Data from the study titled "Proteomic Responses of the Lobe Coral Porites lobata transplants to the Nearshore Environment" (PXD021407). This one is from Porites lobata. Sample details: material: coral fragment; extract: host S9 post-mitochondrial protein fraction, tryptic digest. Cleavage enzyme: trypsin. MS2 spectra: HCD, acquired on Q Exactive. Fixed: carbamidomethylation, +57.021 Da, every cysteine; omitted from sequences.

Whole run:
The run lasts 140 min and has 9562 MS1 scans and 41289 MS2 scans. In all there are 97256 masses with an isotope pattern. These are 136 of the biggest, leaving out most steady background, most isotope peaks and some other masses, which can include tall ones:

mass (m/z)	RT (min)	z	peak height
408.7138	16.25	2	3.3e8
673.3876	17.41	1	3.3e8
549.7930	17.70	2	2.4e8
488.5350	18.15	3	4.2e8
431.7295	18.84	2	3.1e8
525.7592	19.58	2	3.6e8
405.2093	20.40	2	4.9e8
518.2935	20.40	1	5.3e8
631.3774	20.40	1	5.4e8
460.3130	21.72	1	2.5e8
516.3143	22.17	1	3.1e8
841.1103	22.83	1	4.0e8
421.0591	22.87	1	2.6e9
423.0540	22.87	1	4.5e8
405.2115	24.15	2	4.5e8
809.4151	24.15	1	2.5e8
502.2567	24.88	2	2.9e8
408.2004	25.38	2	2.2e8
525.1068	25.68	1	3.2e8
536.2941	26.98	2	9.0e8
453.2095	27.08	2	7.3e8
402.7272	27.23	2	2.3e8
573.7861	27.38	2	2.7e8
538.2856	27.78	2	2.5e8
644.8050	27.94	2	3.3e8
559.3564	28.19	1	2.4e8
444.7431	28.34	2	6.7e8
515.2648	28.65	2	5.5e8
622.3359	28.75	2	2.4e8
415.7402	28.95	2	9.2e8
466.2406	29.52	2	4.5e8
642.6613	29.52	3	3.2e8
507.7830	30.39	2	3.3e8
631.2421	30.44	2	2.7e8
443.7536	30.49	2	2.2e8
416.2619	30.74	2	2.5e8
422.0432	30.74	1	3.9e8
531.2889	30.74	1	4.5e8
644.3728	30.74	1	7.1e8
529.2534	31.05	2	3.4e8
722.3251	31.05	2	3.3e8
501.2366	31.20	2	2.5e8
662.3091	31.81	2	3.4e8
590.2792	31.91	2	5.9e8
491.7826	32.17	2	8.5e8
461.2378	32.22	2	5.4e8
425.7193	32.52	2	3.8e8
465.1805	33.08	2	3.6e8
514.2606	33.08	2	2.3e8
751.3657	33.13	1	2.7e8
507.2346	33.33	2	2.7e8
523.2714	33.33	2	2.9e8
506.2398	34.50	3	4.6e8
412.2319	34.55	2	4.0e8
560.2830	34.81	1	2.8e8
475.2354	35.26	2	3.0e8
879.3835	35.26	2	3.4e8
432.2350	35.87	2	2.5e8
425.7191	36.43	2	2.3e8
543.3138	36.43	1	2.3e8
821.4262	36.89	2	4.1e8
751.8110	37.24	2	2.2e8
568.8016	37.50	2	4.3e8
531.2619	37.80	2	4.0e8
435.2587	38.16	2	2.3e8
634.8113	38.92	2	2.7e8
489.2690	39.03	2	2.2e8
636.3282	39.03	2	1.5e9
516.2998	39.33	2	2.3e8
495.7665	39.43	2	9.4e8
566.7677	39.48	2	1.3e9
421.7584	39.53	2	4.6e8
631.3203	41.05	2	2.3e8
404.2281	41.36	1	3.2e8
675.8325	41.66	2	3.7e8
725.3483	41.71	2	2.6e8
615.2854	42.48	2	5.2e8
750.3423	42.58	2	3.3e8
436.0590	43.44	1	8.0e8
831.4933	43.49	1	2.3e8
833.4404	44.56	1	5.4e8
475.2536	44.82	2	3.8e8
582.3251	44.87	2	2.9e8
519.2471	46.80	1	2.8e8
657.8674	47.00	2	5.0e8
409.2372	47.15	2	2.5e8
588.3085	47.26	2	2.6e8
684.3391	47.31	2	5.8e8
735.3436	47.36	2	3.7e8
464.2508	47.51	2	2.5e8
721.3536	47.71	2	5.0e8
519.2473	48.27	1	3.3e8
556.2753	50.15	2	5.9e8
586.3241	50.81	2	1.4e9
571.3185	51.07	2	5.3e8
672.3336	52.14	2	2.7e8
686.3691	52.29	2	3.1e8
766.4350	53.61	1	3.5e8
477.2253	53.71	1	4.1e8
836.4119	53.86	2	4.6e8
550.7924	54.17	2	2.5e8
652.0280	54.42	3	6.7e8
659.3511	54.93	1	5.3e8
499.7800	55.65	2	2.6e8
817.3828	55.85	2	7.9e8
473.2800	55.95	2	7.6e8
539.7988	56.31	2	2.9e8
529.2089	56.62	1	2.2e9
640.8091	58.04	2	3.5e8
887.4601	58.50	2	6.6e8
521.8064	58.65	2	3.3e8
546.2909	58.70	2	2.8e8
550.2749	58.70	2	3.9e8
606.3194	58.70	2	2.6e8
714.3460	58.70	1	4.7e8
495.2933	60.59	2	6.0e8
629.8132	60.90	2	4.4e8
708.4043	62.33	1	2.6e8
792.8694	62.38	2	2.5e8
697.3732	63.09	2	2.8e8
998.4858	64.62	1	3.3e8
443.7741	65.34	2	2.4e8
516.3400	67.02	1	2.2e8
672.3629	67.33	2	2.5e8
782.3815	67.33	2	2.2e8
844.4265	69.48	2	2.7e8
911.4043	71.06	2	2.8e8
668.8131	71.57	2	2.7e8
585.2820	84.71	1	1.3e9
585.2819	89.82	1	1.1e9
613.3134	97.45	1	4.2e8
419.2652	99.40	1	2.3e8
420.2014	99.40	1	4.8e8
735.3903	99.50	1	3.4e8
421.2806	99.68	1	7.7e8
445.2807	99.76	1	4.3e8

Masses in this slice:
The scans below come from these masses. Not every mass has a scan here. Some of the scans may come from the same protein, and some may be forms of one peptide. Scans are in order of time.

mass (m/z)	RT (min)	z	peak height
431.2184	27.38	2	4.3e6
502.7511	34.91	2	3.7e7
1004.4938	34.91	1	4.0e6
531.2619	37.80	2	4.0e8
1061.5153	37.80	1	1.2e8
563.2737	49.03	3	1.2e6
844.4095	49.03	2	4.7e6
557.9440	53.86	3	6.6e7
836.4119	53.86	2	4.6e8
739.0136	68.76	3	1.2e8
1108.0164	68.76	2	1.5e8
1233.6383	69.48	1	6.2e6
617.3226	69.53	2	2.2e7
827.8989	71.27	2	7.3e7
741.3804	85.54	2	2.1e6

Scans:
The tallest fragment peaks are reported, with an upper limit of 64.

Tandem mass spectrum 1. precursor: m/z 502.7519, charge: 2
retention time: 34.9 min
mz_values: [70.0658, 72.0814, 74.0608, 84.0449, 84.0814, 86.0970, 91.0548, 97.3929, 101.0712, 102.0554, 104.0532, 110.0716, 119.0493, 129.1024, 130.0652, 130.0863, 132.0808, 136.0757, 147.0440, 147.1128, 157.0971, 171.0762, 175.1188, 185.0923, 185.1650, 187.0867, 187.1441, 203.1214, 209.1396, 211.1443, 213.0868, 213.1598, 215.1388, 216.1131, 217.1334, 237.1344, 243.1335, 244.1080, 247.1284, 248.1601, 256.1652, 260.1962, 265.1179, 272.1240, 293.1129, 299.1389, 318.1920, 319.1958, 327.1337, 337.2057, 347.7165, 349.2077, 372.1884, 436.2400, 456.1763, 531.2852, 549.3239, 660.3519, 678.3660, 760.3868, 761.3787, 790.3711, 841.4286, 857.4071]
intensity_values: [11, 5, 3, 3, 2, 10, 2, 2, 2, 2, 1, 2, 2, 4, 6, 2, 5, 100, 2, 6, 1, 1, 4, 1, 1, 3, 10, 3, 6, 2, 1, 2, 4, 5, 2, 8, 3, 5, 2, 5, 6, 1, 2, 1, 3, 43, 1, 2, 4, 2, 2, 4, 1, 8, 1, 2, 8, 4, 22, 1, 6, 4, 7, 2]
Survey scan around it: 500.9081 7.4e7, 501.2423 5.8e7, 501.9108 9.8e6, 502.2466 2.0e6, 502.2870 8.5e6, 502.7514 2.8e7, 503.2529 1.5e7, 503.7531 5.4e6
Proposed sequence: YYEISTTK (confidence 99%)
Protein: Uncharacterized protein (PLOB_00044627, A0ABN8PKS5)
Ions assigned:
* 74.0608 = T immonium
* 84.0449 = E-H2O immonium
* 84.0814 = K-NH3 immonium
* 86.0970 = L/I immonium
* 102.0554 = E immonium
* 129.1024 = y1-H2O
* 130.0863 = y1-NH3
* 136.0757 = Y immonium
* 147.1128 = y1
* 215.1388 = int EI-CO
* 243.1335 = int EI
* 248.1601 = y2
* 265.1179 = int YE-CO
* 293.1129 = int YE
* 299.1389 = a2
* 327.1337 = b2
* 349.2077 = y3
* 436.2400 = y4
* 456.1763 = b3
* 549.3239 = y5
* 660.3519 = y6-H2O
* 678.3660 = y6
* 841.4286 = y7

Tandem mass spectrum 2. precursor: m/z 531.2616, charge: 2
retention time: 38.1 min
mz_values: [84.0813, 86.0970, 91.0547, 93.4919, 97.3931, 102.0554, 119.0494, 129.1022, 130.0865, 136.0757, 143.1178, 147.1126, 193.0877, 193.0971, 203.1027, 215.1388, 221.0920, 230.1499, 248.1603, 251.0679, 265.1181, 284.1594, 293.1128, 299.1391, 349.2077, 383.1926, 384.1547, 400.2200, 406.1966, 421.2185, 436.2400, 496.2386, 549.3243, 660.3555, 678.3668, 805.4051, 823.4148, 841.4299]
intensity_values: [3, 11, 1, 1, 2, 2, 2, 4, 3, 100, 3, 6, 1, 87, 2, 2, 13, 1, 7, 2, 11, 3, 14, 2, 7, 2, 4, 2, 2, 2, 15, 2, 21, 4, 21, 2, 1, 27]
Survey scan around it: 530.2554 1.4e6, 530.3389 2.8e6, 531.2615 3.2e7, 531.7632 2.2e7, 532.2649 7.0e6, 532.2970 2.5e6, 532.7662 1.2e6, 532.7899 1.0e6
Against scan 1, the neutral mass is about 57.02 Da heavier. The peaks in common include scan 1's y1, y2, y3, y4, y5, y6 and y7. Moved by the same mass: scan 1's b2 to 384.1547 (b3 here).
Proposed sequence: GYYEISTTK (confidence 99%)
Protein: Uncharacterized protein (PLOB_00044627, A0ABN8PKS5)
Ions assigned:
* 84.0813 = K-NH3 immonium
* 86.0970 = L/I immonium
* 102.0554 = E immonium
* 129.1022 = y1-H2O
* 130.0865 = y1-NH3
* 136.0757 = Y immonium
* 147.1126 = y1
* 193.0971 = a2
* 203.1027 = int TT
* 221.0920 = b2
* 230.1499 = y2-H2O
* 248.1603 = y2
* 265.1181 = int YE-CO
* 293.1128 = int YE
* 349.2077 = y3
* 384.1547 = b3
* 406.1966 = int YEI
* 421.2185 = y7^2+
* 436.2400 = y4
* 549.3243 = y5
* 660.3555 = y6-H2O
* 678.3668 = y6
* 823.4148 = y7-H2O
* 841.4299 = y7

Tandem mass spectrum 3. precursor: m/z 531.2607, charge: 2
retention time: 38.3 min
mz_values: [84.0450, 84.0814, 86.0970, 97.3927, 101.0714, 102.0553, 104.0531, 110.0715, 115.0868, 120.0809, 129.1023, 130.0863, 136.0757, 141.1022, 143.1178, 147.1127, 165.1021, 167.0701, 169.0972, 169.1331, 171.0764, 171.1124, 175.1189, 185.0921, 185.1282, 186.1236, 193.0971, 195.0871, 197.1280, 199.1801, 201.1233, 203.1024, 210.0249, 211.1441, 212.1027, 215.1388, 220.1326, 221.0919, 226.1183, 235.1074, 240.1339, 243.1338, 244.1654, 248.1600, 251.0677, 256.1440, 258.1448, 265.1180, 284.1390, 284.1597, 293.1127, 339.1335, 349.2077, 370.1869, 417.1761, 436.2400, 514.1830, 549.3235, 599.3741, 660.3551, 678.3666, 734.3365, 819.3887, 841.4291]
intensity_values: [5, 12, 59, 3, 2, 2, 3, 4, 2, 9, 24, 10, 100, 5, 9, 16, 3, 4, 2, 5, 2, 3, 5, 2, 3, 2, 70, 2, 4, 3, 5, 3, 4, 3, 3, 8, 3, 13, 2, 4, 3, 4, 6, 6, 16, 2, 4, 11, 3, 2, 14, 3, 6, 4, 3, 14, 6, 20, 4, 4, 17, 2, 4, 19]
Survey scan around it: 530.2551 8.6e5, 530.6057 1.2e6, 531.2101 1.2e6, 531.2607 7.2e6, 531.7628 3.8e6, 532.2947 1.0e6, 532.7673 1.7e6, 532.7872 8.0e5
Same precursor as scan 2 and at about the same time. Recurring here: scan 2's b2, y1, y2, y3, y4, y5, y6 and y7.
Proposed sequence: GYYEISTTK (confidence 99%)
Protein: Uncharacterized protein (PLOB_00044627, A0ABN8PKS5)
Ions assigned:
* 84.0450 = E-H2O immonium
* 84.0814 = K-NH3 immonium
* 86.0970 = L/I immonium
* 102.0553 = E immonium
* 129.1023 = y1-H2O
* 130.0863 = y1-NH3
* 136.0757 = Y immonium
* 147.1127 = y1
* 185.0921 = int TT-H2O
* 193.0971 = a2
* 201.1233 = int IS
* 203.1024 = int TT
* 215.1388 = int EI-CO
* 221.0919 = b2
* 243.1338 = int EI
* 248.1600 = y2
* 265.1180 = int YE-CO
* 293.1127 = int YE
* 349.2077 = y3
* 436.2400 = y4
* 549.3235 = y5
* 660.3551 = y6-H2O
* 678.3666 = y6
* 841.4291 = y7

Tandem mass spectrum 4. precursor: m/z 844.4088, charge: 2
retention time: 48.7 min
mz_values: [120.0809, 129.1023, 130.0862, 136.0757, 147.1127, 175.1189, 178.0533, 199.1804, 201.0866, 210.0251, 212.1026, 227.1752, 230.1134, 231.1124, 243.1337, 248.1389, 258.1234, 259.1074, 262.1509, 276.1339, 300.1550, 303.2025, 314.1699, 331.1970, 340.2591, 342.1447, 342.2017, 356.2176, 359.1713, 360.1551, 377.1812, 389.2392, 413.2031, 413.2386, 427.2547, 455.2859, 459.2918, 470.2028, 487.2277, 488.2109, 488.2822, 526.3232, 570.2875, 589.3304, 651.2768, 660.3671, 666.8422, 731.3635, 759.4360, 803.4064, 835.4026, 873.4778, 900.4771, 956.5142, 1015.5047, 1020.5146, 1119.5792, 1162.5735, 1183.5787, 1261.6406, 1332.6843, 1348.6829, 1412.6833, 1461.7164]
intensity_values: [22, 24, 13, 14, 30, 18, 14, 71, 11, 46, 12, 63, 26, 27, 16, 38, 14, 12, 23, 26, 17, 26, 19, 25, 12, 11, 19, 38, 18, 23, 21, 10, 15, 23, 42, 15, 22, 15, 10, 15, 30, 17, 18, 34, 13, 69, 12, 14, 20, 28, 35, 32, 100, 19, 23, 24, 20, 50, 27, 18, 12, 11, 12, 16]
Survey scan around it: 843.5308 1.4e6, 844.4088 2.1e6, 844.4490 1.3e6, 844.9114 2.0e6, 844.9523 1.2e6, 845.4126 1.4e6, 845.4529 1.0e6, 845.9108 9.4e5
Proposed sequence: QFTQYM(+15.99)NVATGQGVK (confidence 99%)
Protein: Uncharacterized protein (PLOB_00044627, A0ABN8PKS5)
Ions assigned:
* 120.0809 = F immonium
* 129.1023 = y1-H2O
* 130.0862 = y1-NH3
* 136.0757 = Y immonium
* 147.1127 = y1
* 212.1026 = int ATG-H2O
* 230.1134 = int ATG
* 248.1389 = a2
* 258.1234 = b2-H2O
* 259.1074 = b2-NH3
* 276.1339 = b2
* 303.2025 = y3
* 359.1713 = b3-H2O
* 360.1551 = b3-NH3
* 377.1812 = b3
* 487.2277 = b4-H2O
* 488.2109 = b4-NH3
* 488.2822 = y5
* 589.3304 = y6
* 651.2768 = b5-NH3
* 660.3671 = y7
* 759.4360 = y8
* 835.4026 = precursor-H2O^2+
* 873.4778 = y9
* 956.5142 = y10-CH4SO
* 1020.5146 = y10
* 1119.5792 = y11-CH4SO
* 1183.5787 = y11
* 1348.6829 = y13-CH4SO
* 1412.6833 = y13

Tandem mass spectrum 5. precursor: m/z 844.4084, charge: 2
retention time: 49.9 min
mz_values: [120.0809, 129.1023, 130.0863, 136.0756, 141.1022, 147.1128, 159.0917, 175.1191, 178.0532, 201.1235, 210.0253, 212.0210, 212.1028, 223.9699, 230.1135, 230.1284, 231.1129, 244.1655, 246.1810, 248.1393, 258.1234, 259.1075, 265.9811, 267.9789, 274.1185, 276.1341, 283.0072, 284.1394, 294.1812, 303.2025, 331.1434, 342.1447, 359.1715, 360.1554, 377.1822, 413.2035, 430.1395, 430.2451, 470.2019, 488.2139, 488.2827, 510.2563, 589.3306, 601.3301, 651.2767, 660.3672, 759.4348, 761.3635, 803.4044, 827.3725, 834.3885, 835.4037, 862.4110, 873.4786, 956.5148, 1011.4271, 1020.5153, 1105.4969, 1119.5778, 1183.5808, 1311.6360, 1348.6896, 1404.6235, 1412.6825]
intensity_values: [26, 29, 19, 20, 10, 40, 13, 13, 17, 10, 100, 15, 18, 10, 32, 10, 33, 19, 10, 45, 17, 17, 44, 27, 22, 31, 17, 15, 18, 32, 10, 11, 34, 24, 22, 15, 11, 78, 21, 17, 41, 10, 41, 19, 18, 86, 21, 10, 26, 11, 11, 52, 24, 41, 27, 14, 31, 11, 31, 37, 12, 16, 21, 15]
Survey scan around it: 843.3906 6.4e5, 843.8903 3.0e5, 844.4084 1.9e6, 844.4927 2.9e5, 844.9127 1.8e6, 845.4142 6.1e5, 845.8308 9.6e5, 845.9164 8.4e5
Same precursor as scan 4. Recurring here: scan 4's y5, y6, y7, y8, y9, y10, y11 and y13.
Proposed sequence: QFTQYM(+15.99)NVATGQGVK (confidence 99%)
Protein: Uncharacterized protein (PLOB_00044627, A0ABN8PKS5)
Ions assigned:
* 120.0809 = F immonium
* 129.1023 = y1-H2O
* 130.0863 = y1-NH3
* 136.0756 = Y immonium
* 147.1128 = y1
* 212.1028 = int TQ-H2O
* 230.1135 = int TQ
* 246.1810 = y2
* 248.1393 = a2
* 258.1234 = b2-H2O
* 259.1075 = b2-NH3
* 276.1341 = b2
* 303.2025 = y3
* 359.1715 = b3-H2O
* 360.1554 = b3-NH3
* 377.1822 = b3
* 488.2139 = b4-NH3
* 488.2827 = y5
* 589.3306 = y6
* 651.2767 = b5-NH3
* 660.3672 = y7
* 759.4348 = y8
* 835.4037 = precursor-H2O^2+
* 873.4786 = y9
* 956.5148 = y10-CH4SO
* 1011.4271 = b8-NH3
* 1020.5153 = y10
* 1119.5778 = y11-CH4SO
* 1183.5808 = y11
* 1311.6360 = y12
* 1348.6896 = y13-CH4SO
* 1412.6825 = y13

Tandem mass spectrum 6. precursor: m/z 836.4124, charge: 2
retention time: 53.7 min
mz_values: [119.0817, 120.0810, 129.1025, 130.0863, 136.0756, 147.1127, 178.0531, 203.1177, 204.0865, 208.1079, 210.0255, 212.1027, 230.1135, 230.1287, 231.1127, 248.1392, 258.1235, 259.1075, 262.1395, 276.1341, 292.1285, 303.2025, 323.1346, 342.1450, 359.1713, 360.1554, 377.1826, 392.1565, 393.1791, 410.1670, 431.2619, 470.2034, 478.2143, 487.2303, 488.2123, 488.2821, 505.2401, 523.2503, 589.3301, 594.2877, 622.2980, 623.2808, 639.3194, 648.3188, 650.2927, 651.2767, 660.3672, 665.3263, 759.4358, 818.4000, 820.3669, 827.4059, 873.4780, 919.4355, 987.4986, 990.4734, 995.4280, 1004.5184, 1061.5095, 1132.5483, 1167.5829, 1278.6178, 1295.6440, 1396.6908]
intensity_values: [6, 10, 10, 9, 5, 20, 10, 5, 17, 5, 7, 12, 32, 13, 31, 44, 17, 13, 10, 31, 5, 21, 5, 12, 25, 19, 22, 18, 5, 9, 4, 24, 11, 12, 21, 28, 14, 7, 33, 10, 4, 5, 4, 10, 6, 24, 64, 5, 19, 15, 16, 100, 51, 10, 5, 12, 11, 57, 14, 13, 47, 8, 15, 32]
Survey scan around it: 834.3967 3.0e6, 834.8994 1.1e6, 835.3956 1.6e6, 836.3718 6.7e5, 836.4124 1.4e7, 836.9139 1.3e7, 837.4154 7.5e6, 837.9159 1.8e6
Against scan 5, the neutral mass is about 15.99 Da lighter. The peaks in common include that scan's b3, y1, y3, y5, y6, y7, y8 and y9. Shifted by that mass: scan 5's y10 to 1004.5184, y11 to 1167.5829, y12 to 1295.6440, y13 to 1396.6908.
Proposed sequence: QFTQYMNVATGQGVK (confidence 99%)
Protein: Uncharacterized protein (PLOB_00044627, A0ABN8PKS5)
Ions assigned:
* 120.0810 = F immonium
* 129.1025 = y1-H2O
* 130.0863 = y1-NH3
* 136.0756 = Y immonium
* 147.1127 = y1
* 212.1027 = int TQ-H2O
* 230.1135 = int TQ
* 248.1392 = a2
* 258.1235 = b2-H2O
* 259.1075 = b2-NH3
* 276.1341 = b2
* 292.1285 = int QY
* 303.2025 = y3
* 359.1713 = b3-H2O
* 360.1554 = b3-NH3
* 377.1826 = b3
* 393.1791 = int TQY
* 431.2619 = y4
* 487.2303 = b4-H2O
* 488.2123 = b4-NH3
* 488.2821 = y5
* 505.2401 = b4
* 589.3301 = y6
* 639.3194 = y12-H2O^2+
* 648.3188 = y12^2+
* 650.2927 = b5-H2O
* 651.2767 = b5-NH3
* 660.3672 = y7
* 759.4358 = y8
* 827.4059 = precursor-H2O^2+
* 873.4780 = y9
* 987.4986 = y10-NH3
* 995.4280 = b8-NH3
* 1004.5184 = y10
* 1167.5829 = y11
* 1278.6178 = y12-NH3
* 1295.6440 = y12
* 1396.6908 = y13

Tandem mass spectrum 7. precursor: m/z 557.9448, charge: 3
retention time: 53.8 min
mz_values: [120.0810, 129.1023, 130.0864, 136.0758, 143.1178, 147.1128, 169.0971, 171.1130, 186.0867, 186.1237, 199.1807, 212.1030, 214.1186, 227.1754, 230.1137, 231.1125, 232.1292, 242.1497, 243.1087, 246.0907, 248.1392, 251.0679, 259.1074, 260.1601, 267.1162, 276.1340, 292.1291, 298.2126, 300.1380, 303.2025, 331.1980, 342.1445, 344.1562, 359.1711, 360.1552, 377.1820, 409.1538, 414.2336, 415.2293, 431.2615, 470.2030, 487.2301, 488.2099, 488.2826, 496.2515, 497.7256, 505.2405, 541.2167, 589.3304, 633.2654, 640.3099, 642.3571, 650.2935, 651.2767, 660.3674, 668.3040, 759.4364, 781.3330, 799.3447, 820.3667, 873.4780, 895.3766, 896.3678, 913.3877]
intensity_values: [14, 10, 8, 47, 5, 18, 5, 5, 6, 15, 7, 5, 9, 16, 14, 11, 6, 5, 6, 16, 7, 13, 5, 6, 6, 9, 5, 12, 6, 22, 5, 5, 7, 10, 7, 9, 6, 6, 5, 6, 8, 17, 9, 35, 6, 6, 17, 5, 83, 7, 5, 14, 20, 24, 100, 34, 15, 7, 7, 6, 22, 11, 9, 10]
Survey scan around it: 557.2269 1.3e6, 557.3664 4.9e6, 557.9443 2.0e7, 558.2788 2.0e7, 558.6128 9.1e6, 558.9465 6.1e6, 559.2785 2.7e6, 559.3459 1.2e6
Same neutral mass as scan 6, at another charge and at about the same time. The peaks in common include scan 6's y1, y3, y4, y5, y6, y7, y8 and y9.
Proposed sequence: QFTQYMNVATGQGVK (confidence 99%)
Protein: Uncharacterized protein (PLOB_00044627, A0ABN8PKS5)
Ions assigned:
* 120.0810 = F immonium
* 129.1023 = y1-H2O
* 130.0864 = y1-NH3
* 136.0758 = Y immonium
* 143.1178 = int VA-CO
* 147.1128 = y1
* 171.1130 = int VA
* 186.0867 = int GQ
* 186.1237 = int NV-CO
* 212.1030 = int TQ-H2O
* 214.1186 = int NV
* 230.1137 = int TQ
* 243.1087 = int GQG
* 246.0907 = int MN
* 248.1392 = a2
* 259.1074 = b2-NH3
* 276.1340 = b2
* 292.1291 = int QY
* 303.2025 = y3
* 344.1562 = int TGQG
* 359.1711 = b3-H2O
* 360.1552 = b3-NH3
* 377.1820 = b3
* 409.1538 = int YMN
* 414.2336 = y4-NH3
* 431.2615 = y4
* 487.2301 = b4-H2O
* 488.2099 = b4-NH3
* 488.2826 = y5
* 505.2405 = b4
* 589.3304 = y6
* 640.3099 = a5
* 642.3571 = y7-H2O
* 650.2935 = b5-H2O
* 651.2767 = b5-NH3
* 660.3674 = y7
* 668.3040 = b5
* 759.4364 = y8
* 781.3330 = b6-H2O
* 799.3447 = b6
* 873.4780 = y9
* 895.3766 = b7-H2O
* 896.3678 = b7-NH3
* 913.3877 = b7

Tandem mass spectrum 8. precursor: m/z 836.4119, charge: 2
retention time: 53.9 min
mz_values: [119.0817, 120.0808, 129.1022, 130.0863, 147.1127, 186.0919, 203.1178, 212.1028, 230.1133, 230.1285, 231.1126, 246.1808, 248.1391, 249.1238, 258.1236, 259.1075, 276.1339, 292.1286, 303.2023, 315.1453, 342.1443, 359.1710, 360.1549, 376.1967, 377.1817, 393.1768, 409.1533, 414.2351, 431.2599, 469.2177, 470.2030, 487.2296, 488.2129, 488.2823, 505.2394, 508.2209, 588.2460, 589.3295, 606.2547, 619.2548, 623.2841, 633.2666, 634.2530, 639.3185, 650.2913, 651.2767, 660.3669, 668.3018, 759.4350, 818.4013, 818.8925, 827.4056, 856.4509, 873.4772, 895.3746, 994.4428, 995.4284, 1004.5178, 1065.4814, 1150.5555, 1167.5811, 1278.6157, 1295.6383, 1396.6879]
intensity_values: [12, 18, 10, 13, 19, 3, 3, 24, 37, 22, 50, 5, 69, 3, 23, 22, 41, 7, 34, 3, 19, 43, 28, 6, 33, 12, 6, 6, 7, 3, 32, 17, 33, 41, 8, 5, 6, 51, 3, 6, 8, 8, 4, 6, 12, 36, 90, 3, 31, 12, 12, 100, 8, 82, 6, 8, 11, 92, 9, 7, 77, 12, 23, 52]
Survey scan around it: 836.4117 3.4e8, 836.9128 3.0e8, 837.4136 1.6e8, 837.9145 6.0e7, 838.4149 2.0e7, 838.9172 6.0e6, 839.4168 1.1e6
The same precursor as scan 6 and at about the same time. Shared peaks include that scan's y6, y7, y8, y9, y10, y11, y12 and y13.
Proposed sequence: QFTQYMNVATGQGVK (confidence 99%)
Protein: Uncharacterized protein (PLOB_00044627, A0ABN8PKS5)
Ions assigned:
* 120.0808 = F immonium
* 129.1022 = y1-H2O
* 130.0863 = y1-NH3
* 147.1127 = y1
* 212.1028 = int TQ-H2O
* 230.1133 = int TQ
* 231.1126 = int FT-H2O
* 246.1808 = y2
* 248.1391 = a2
* 249.1238 = int FT
* 258.1236 = b2-H2O
* 259.1075 = b2-NH3
* 276.1339 = b2
* 292.1286 = int QY
* 303.2023 = y3
* 359.1710 = b3-H2O
* 360.1549 = b3-NH3
* 377.1817 = b3
* 393.1768 = int TQY
* 409.1533 = int YMN
* 414.2351 = y4-NH3
* 431.2599 = y4
* 487.2296 = b4-H2O
* 488.2129 = b4-NH3
* 488.2823 = y5
* 505.2394 = b4
* 508.2209 = int YMNV
* 589.3295 = y6
* 639.3185 = y12-H2O^2+
* 650.2913 = b5-H2O
* 651.2767 = b5-NH3
* 660.3669 = y7
* 668.3018 = b5
* 759.4350 = y8
* 827.4056 = precursor-H2O^2+
* 856.4509 = y9-NH3
* 873.4772 = y9
* 895.3746 = b7-H2O
* 994.4428 = b8-H2O
* 995.4284 = b8-NH3
* 1004.5178 = y10
* 1065.4814 = b9-H2O
* 1150.5555 = y11-NH3
* 1167.5811 = y11
* 1278.6157 = y12-NH3
* 1295.6383 = y12
* 1396.6879 = y13

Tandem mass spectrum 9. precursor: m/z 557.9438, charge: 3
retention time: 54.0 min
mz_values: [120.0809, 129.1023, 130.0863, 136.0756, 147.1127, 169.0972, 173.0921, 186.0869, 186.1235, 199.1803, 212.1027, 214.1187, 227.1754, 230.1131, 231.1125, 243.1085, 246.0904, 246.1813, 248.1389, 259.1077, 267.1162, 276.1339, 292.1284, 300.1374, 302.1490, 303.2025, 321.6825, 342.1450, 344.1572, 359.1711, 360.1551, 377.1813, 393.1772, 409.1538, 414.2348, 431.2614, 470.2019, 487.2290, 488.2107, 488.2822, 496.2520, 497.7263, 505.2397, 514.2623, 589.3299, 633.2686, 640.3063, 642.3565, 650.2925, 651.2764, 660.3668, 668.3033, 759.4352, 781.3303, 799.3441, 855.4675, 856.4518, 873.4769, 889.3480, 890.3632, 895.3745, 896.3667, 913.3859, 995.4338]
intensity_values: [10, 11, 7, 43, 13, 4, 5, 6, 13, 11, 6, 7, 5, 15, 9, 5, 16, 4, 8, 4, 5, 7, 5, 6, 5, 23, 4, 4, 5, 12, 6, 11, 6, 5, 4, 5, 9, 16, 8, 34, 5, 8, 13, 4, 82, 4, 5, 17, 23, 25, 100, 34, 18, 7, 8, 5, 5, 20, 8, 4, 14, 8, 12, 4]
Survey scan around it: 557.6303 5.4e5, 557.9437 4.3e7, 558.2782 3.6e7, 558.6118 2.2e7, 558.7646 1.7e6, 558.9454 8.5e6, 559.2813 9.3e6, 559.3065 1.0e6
Same neutral mass as scan 8, at another charge and at about the same time. Recurring here: scan 8's y2, y3, y4, y5, y6, y7, y8 and y9.
Proposed sequence: QFTQYMNVATGQGVK (confidence 99%)
Protein: Uncharacterized protein (PLOB_00044627, A0ABN8PKS5)
Ions assigned:
* 120.0809 = F immonium
* 129.1023 = y1-H2O
* 130.0863 = y1-NH3
* 136.0756 = Y immonium
* 147.1127 = y1
* 173.0921 = int AT
* 186.0869 = int GQ
* 186.1235 = int NV-CO
* 212.1027 = int TQ-H2O
* 214.1187 = int NV
* 230.1131 = int TQ
* 243.1085 = int GQG
* 246.0904 = int MN
* 246.1813 = y2
* 248.1389 = a2
* 259.1077 = b2-NH3
* 276.1339 = b2
* 292.1284 = int QY
* 303.2025 = y3
* 321.6825 = y7-H2O^2+
* 344.1572 = int TGQG
* 359.1711 = b3-H2O
* 360.1551 = b3-NH3
* 377.1813 = b3
* 393.1772 = int TQY
* 409.1538 = int YMN
* 414.2348 = y4-NH3
* 431.2614 = y4
* 487.2290 = b4-H2O
* 488.2107 = b4-NH3
* 488.2822 = y5
* 505.2397 = b4
* 589.3299 = y6
* 640.3063 = a5
* 642.3565 = y7-H2O
* 650.2925 = b5-H2O
* 651.2764 = b5-NH3
* 660.3668 = y7
* 668.3033 = b5
* 759.4352 = y8
* 781.3303 = b6-H2O
* 799.3441 = b6
* 855.4675 = y9-H2O
* 856.4518 = y9-NH3
* 873.4769 = y9
* 895.3745 = b7-H2O
* 896.3667 = b7-NH3
* 913.3859 = b7
* 995.4338 = b8-NH3

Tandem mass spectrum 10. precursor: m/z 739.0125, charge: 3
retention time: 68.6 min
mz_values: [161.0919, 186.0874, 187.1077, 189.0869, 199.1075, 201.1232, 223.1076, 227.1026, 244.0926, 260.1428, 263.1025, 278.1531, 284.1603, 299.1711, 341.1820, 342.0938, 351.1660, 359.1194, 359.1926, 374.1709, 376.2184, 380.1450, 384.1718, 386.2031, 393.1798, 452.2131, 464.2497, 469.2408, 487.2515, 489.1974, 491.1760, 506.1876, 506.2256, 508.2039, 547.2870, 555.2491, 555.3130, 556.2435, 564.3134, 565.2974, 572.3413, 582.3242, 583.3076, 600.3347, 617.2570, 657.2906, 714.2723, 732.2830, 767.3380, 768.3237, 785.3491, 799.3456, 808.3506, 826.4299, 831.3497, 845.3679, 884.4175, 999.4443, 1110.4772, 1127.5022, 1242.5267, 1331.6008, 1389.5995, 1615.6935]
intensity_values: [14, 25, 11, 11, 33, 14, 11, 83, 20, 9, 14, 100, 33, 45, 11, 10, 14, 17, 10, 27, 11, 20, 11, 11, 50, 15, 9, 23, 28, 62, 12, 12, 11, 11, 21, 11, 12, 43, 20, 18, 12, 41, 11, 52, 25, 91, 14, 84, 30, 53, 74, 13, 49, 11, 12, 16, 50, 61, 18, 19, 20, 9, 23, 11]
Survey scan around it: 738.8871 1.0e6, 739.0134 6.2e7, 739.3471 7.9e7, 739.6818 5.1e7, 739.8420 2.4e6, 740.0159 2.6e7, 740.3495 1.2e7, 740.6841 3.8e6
Proposed sequence: TSLGELPEFNQDVQTYDMK (confidence 99%)
Protein: Uncharacterized protein (PLOB_00044627, A0ABN8PKS5)
Ions assigned:
* 161.0919 = a2
* 189.0869 = b2
* 199.1075 = int PE-CO
* 201.1232 = int SL
* 227.1026 = int PE
* 244.0926 = int QD
* 260.1428 = y2-H2O
* 278.1531 = y2
* 284.1603 = b3-H2O
* 341.1820 = b4-H2O
* 359.1926 = b4
* 374.1709 = int PEF
* 380.1450 = int TYD
* 384.1718 = y6-H2O^2+
* 393.1798 = y3
* 487.2515 = int LPEF
* 508.2039 = int QTYD
* 555.2491 = y9-H2O^2+
* 556.2435 = y4
* 583.3076 = b6-H2O
* 657.2906 = y5
* 767.3380 = y6-H2O
* 768.3237 = y6-NH3
* 785.3491 = y6
* 799.3456 = y13-NH3^2+
* 884.4175 = y7
* 999.4443 = y8
* 1110.4772 = y9-NH3
* 1127.5022 = y9
* 1331.6008 = b12

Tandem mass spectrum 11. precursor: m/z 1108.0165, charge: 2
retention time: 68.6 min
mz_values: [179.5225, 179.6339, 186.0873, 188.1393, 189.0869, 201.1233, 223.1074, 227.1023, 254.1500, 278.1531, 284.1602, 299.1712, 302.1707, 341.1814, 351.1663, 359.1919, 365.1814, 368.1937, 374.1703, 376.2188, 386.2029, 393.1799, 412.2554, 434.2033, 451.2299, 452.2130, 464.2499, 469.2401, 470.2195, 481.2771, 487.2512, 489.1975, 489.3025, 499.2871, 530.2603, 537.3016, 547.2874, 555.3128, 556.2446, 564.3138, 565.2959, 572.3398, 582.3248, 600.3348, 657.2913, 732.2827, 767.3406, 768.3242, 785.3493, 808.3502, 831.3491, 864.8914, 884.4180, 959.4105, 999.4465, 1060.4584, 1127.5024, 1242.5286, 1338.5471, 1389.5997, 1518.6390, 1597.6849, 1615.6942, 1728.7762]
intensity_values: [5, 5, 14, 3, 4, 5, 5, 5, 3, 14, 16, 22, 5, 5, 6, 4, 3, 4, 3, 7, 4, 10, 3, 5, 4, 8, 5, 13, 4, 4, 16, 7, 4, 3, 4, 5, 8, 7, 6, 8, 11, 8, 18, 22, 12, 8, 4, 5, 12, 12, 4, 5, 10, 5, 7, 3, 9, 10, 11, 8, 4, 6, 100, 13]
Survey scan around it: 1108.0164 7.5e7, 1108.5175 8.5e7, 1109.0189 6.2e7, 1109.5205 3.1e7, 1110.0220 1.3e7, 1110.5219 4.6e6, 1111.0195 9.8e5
Same neutral mass as scan 10, in a different charge state and at about the same time. The peaks in common include scan 10's y2, y3, y4, y5, y6, y7, y8 and y9.
Proposed sequence: TSLGELPEFNQDVQTYDMK (confidence 99%)
Protein: Uncharacterized protein (PLOB_00044627, A0ABN8PKS5)
Ions assigned:
* 189.0869 = b2
* 278.1531 = y2
* 284.1602 = b3-H2O
* 302.1707 = b3
* 341.1814 = b4-H2O
* 359.1919 = b4
* 374.1703 = int PEF
* 393.1799 = y3
* 470.2195 = b5-H2O
* 487.2512 = int LPEF
* 556.2446 = y4
* 657.2913 = y5
* 767.3406 = y6-H2O
* 768.3242 = y6-NH3
* 785.3493 = y6
* 884.4180 = y7
* 999.4465 = y8
* 1127.5024 = y9
* 1597.6849 = y13-NH3

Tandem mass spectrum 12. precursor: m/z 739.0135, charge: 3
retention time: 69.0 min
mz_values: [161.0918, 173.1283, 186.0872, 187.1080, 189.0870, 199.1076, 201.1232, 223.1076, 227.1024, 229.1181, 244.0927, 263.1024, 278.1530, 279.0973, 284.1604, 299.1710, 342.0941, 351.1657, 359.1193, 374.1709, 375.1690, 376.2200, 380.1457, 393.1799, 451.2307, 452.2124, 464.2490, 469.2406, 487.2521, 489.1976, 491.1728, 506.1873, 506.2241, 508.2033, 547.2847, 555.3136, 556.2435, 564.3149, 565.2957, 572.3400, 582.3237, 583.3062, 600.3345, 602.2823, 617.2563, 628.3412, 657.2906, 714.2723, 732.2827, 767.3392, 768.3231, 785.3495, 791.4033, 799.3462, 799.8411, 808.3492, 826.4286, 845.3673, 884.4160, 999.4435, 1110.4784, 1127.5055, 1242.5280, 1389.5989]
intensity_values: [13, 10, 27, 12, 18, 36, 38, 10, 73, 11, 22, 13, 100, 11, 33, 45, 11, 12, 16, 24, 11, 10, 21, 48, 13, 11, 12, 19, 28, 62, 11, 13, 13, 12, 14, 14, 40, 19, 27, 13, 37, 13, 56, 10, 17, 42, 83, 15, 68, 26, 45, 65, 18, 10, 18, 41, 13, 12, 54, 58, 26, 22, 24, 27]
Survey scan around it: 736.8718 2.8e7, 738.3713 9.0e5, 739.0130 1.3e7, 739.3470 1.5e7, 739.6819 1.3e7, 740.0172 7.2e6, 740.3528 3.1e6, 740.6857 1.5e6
The same neutral mass as scan 11, in a different charge state and at about the same time. Recurring here: that scan's y2, y3, y4, y5, y6, y7, y8 and y9.
Proposed sequence: TSLGELPEFNQDVQTYDMK (confidence 99%)
Protein: Uncharacterized protein (PLOB_00044627, A0ABN8PKS5)
Ions assigned:
* 161.0918 = a2
* 189.0870 = b2
* 278.1530 = y2
* 284.1604 = b3-H2O
* 374.1709 = int PEF
* 375.1690 = y3-H2O
* 380.1457 = int TYD
* 393.1799 = y3
* 487.2521 = int LPEF
* 508.2033 = int QTYD
* 556.2435 = y4
* 583.3062 = b6-H2O
* 657.2906 = y5
* 767.3392 = y6-H2O
* 768.3231 = y6-NH3
* 785.3495 = y6
* 799.3462 = y13-NH3^2+
* 799.8411 = y13-NH3^2+ isotope
* 884.4160 = y7
* 999.4435 = y8
* 1110.4784 = y9-NH3
* 1127.5055 = y9

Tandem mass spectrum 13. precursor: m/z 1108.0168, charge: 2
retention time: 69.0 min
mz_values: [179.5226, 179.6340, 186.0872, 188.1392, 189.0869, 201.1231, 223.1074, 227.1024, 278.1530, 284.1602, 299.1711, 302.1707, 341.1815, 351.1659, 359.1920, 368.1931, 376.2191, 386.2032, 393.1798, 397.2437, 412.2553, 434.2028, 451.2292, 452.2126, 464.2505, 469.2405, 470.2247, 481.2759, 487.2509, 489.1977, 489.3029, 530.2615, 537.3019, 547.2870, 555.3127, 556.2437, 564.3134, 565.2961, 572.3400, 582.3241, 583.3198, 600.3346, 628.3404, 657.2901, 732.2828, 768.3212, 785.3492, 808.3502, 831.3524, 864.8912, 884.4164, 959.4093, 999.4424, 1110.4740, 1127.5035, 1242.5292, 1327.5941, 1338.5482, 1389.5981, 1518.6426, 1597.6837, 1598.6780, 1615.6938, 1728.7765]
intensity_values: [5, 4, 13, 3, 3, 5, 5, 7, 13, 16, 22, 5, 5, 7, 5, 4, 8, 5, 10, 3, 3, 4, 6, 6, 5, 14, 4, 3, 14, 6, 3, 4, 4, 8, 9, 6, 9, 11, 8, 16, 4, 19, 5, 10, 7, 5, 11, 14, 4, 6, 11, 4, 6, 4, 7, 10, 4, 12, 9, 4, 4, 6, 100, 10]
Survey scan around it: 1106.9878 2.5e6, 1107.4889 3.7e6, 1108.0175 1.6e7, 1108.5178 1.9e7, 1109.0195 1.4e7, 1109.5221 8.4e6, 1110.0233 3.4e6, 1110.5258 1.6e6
The same neutral mass as scan 12, in a different charge state and at about the same time. The peaks in common include that scan's y2, y3, y4, y5, y6, y7, y8 and y9.
Proposed sequence: TSLGELPEFNQDVQTYDMK (confidence 99%)
Protein: Uncharacterized protein (PLOB_00044627, A0ABN8PKS5)
Ions assigned:
* 189.0869 = b2
* 278.1530 = y2
* 284.1602 = b3-H2O
* 302.1707 = b3
* 341.1815 = b4-H2O
* 359.1920 = b4
* 393.1798 = y3
* 470.2247 = b5-H2O
* 487.2509 = int LPEF
* 556.2437 = y4
* 657.2901 = y5
* 768.3212 = y6-NH3
* 785.3492 = y6
* 884.4164 = y7
* 999.4424 = y8
* 1110.4740 = y9-NH3
* 1127.5035 = y9
* 1597.6837 = y13-NH3
* 1598.6780 = y13-NH3 isotope

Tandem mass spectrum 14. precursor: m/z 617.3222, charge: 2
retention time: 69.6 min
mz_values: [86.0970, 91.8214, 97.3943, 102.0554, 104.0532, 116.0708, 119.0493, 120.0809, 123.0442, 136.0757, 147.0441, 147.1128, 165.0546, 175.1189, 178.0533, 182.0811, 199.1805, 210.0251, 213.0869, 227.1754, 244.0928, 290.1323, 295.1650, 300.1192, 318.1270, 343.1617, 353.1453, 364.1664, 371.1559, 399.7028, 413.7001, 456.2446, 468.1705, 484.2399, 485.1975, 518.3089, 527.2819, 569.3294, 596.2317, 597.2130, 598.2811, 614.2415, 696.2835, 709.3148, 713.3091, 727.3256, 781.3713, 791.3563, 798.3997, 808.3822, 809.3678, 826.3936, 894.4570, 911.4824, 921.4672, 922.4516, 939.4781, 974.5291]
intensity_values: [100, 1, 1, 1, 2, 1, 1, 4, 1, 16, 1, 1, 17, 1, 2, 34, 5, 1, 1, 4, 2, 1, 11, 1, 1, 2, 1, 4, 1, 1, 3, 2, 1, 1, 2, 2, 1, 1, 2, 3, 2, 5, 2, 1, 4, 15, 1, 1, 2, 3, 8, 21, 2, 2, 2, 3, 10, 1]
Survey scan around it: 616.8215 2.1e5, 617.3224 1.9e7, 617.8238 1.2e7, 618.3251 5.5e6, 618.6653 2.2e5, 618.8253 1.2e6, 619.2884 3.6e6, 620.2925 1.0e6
Proposed sequence: LPDSANEVLIY (confidence 99%)
Protein: Uncharacterized protein (PLOB_00044627, A0ABN8PKS5)
Ions assigned:
* 86.0970 = L/I immonium
* 102.0554 = E immonium
* 136.0757 = Y immonium
* 182.0811 = y1
* 199.1805 = int LI-CO
* 213.0869 = int PD
* 227.1754 = int LI
* 244.0928 = int NE
* 295.1650 = y2
* 300.1192 = int PDS
* 343.1617 = int NEV
* 371.1559 = int PDSA
* 456.2446 = a5
* 484.2399 = b5
* 485.1975 = int PDSAN
* 598.2811 = b6
* 614.2415 = int PDSANE
* 709.3148 = b7-H2O
* 727.3256 = b7
* 798.3997 = a8
* 808.3822 = b8-H2O
* 809.3678 = b8-NH3
* 826.3936 = b8
* 911.4824 = a9
* 921.4672 = b9-H2O
* 922.4516 = b9-NH3
* 939.4781 = b9

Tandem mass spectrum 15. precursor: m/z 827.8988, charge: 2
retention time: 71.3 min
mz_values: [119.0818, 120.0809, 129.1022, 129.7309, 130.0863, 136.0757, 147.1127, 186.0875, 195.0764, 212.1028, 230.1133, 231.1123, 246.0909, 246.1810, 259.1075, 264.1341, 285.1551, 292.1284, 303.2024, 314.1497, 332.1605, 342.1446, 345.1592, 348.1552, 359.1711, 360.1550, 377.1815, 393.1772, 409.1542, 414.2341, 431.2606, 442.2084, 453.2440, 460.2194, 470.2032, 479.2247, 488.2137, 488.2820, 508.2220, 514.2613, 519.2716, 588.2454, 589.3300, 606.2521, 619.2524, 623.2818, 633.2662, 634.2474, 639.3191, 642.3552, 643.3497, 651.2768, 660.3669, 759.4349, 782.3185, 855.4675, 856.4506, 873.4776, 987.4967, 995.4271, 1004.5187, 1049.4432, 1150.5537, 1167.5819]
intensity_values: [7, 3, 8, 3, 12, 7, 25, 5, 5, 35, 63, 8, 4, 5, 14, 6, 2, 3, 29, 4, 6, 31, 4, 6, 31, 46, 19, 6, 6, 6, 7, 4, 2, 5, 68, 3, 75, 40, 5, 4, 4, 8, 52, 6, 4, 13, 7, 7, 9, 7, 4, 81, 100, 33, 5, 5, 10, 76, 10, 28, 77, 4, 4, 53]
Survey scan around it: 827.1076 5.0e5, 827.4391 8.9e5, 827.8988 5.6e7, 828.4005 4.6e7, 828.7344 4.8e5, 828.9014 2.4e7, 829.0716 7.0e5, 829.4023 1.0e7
Compared with scan 8, this peptide measures about 17.03 Da lighter. The peaks in common include that scan's y4, y5, y6, y7, y8, y9, y10 and y11. Shifted by that mass: that scan's b2 to 259.1075, b3 to 360.1550, b4 to 488.2137, b5 to 651.2768.
Proposed sequence: (-17.03)-QFTQYMNVATGQGVK (confidence 99%)
Protein: Uncharacterized protein (PLOB_00044627, A0ABN8PKS5)
Ions assigned:
* 120.0809 = F immonium
* 129.1022 = y1-H2O
* 130.0863 = y1-NH3
* 136.0757 = Y immonium
* 147.1127 = y1
* 186.0875 = int GQ
* 212.1028 = int TQ-H2O
* 230.1133 = int TQ
* 231.1123 = a2
* 246.0909 = int MN
* 246.1810 = y2
* 259.1075 = b2
* 264.1341 = int QY-CO
* 285.1551 = int NVA
* 292.1284 = int QY
* 303.2024 = y3
* 332.1605 = a3
* 342.1446 = b3-H2O
* 345.1592 = int MNV
* 359.1711 = int FTQ-H2O
* 360.1550 = b3
* 377.1815 = int FTQ
* 393.1772 = int TQY
* 409.1542 = int YMN
* 414.2341 = y4-NH3
* 431.2606 = y4
* 460.2194 = a4
* 470.2032 = b4-H2O
* 488.2137 = b4
* 488.2820 = y5
* 508.2220 = int YMNV
* 589.3300 = y6
* 623.2818 = a5
* 633.2662 = b5-H2O
* 634.2474 = b5-NH3
* 639.3191 = y12-H2O^2+
* 642.3552 = y7-H2O
* 651.2768 = b5
* 660.3669 = y7
* 759.4349 = y8
* 782.3185 = b6
* 855.4675 = y9-H2O
* 856.4506 = y9-NH3
* 873.4776 = y9
* 987.4967 = y10-NH3
* 995.4271 = b8
* 1004.5187 = y10
* 1049.4432 = b9-NH3
* 1150.5537 = y11-NH3
* 1167.5819 = y11

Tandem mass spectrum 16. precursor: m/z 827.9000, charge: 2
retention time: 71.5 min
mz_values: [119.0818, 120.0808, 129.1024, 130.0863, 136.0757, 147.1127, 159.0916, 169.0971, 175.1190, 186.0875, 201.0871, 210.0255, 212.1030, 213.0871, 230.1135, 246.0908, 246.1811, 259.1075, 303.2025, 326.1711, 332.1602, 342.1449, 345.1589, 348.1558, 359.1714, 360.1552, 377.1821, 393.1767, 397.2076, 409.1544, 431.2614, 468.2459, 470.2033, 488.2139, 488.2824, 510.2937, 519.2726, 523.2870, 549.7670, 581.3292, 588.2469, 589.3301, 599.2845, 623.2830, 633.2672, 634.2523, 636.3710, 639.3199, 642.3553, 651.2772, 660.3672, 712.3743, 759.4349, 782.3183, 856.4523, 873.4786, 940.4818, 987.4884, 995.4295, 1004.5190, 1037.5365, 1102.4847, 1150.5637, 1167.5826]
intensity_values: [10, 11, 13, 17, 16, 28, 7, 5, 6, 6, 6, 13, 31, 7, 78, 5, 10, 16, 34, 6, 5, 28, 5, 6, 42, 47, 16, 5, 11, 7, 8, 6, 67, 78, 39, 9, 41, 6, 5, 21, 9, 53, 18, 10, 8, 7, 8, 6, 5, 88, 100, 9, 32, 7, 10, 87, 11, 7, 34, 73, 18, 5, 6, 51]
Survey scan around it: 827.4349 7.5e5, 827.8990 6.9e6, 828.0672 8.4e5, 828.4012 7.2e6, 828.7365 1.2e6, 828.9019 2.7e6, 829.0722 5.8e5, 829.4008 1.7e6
The same precursor as scan 15 and at about the same time. The peaks in common include scan 15's y4, y5, y6, y7, y8, y9, y10 and y11.
Proposed sequence: (-17.03)-QFTQYMNVATGQGVK (confidence 99%)
Protein: Uncharacterized protein (PLOB_00044627, A0ABN8PKS5)
Ions assigned:
* 120.0808 = F immonium
* 129.1024 = y1-H2O
* 130.0863 = y1-NH3
* 136.0757 = Y immonium
* 147.1127 = y1
* 186.0875 = int GQ
* 212.1030 = int TQ-H2O
* 230.1135 = int TQ
* 246.0908 = int MN
* 246.1811 = y2
* 259.1075 = b2
* 303.2025 = y3
* 332.1602 = a3
* 342.1449 = b3-H2O
* 345.1589 = int MNV
* 359.1714 = int FTQ-H2O
* 360.1552 = b3
* 377.1821 = int FTQ
* 393.1767 = int TQY
* 409.1544 = int YMN
* 431.2614 = y4
* 470.2033 = b4-H2O
* 488.2139 = b4
* 488.2824 = y5
* 589.3301 = y6
* 623.2830 = a5
* 633.2672 = b5-H2O
* 634.2523 = b5-NH3
* 639.3199 = y12-H2O^2+
* 642.3553 = y7-H2O
* 651.2772 = b5
* 660.3672 = y7
* 759.4349 = y8
* 782.3183 = b6
* 856.4523 = y9-NH3
* 873.4786 = y9
* 987.4884 = y10-NH3
* 995.4295 = b8
* 1004.5190 = y10
* 1150.5637 = y11-NH3
* 1167.5826 = y11

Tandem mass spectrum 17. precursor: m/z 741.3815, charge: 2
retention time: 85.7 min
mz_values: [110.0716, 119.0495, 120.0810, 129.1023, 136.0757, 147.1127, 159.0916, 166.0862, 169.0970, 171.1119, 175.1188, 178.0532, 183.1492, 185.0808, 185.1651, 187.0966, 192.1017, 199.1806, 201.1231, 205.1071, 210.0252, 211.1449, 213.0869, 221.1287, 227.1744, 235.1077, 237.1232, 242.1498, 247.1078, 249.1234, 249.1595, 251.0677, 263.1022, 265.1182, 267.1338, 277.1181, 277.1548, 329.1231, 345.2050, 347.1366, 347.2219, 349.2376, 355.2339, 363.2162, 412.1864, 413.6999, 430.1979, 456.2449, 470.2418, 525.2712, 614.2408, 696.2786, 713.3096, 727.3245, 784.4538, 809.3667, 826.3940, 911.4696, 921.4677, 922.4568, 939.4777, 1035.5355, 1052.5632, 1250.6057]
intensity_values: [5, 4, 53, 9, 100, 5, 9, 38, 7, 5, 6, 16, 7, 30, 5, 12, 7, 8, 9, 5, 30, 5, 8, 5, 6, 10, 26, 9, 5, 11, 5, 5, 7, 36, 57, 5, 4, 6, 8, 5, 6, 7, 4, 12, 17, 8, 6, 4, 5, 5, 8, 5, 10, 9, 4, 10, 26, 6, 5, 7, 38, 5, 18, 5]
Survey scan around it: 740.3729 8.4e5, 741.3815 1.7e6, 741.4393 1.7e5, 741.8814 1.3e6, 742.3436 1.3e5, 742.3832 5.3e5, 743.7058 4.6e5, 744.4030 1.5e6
Compared with scan 14, the neutral mass is about 248.12 Da heavier. Recurring here: that scan's b7, b8 and b9. Shifted by that mass: scan 14's y1 to 430.1979 (y3 here).
Proposed sequence: LPDSANEVLIYTF (confidence 99%)
Protein: Uncharacterized protein (PLOB_00044627, A0ABN8PKS5)
Ions assigned:
* 120.0810 = F immonium
* 136.0757 = Y immonium
* 166.0862 = y1
* 183.1492 = a2
* 199.1806 = int LI-CO
* 211.1449 = b2
* 213.0869 = int PD
* 227.1744 = int LI
* 237.1232 = int YT-CO
* 247.1078 = int YT-H2O
* 249.1234 = y2-H2O
* 249.1595 = int IY-CO
* 265.1182 = int YT
* 267.1338 = y2
* 277.1548 = int IY
* 412.1864 = y3-H2O
* 430.1979 = y3
* 456.2449 = int NEVL
* 525.2712 = y4-H2O
* 614.2408 = int PDSANE
* 727.3245 = b7
* 809.3667 = b8-NH3
* 826.3940 = b8
* 921.4677 = b9-H2O
* 922.4568 = b9-NH3
* 939.4777 = b9
* 1035.5355 = b10-NH3
* 1052.5632 = b10

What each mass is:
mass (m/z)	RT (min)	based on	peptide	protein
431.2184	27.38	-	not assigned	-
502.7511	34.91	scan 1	YYEISTTK	Uncharacterized protein (A0ABN8PKS5)
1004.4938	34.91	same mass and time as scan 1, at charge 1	YYEISTTK	Uncharacterized protein (A0ABN8PKS5)
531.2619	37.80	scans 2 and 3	GYYEISTTK	Uncharacterized protein (A0ABN8PKS5)
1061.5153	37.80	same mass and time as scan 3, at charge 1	GYYEISTTK	Uncharacterized protein (A0ABN8PKS5)
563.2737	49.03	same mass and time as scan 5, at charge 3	QFTQYM(+15.99)NVATGQGVK	Uncharacterized protein (A0ABN8PKS5)
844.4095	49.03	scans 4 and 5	QFTQYM(+15.99)NVATGQGVK	Uncharacterized protein (A0ABN8PKS5)
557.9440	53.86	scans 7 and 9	QFTQYMNVATGQGVK	Uncharacterized protein (A0ABN8PKS5)
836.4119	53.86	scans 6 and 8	QFTQYMNVATGQGVK	Uncharacterized protein (A0ABN8PKS5)
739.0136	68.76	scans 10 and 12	TSLGELPEFNQDVQTYDMK	Uncharacterized protein (A0ABN8PKS5)
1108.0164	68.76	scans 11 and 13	TSLGELPEFNQDVQTYDMK	Uncharacterized protein (A0ABN8PKS5)
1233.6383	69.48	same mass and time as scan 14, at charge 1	LPDSANEVLIY	Uncharacterized protein (A0ABN8PKS5)
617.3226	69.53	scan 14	LPDSANEVLIY	Uncharacterized protein (A0ABN8PKS5)
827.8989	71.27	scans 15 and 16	(-17.03)-QFTQYMNVATGQGVK	Uncharacterized protein (A0ABN8PKS5)
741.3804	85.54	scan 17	LPDSANEVLIYTF	Uncharacterized protein (A0ABN8PKS5)

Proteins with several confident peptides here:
- Scans 1, 2, 3, 4, 5, 6, 7, 8, 9, 10, 11, 12, 13, 14, 15, 16 and 17: 6 peptides of Uncharacterized protein (PLOB_00044627, A0ABN8PKS5). These scans cover residues 9-40, 52-60 and 64-78 of its 124 residues.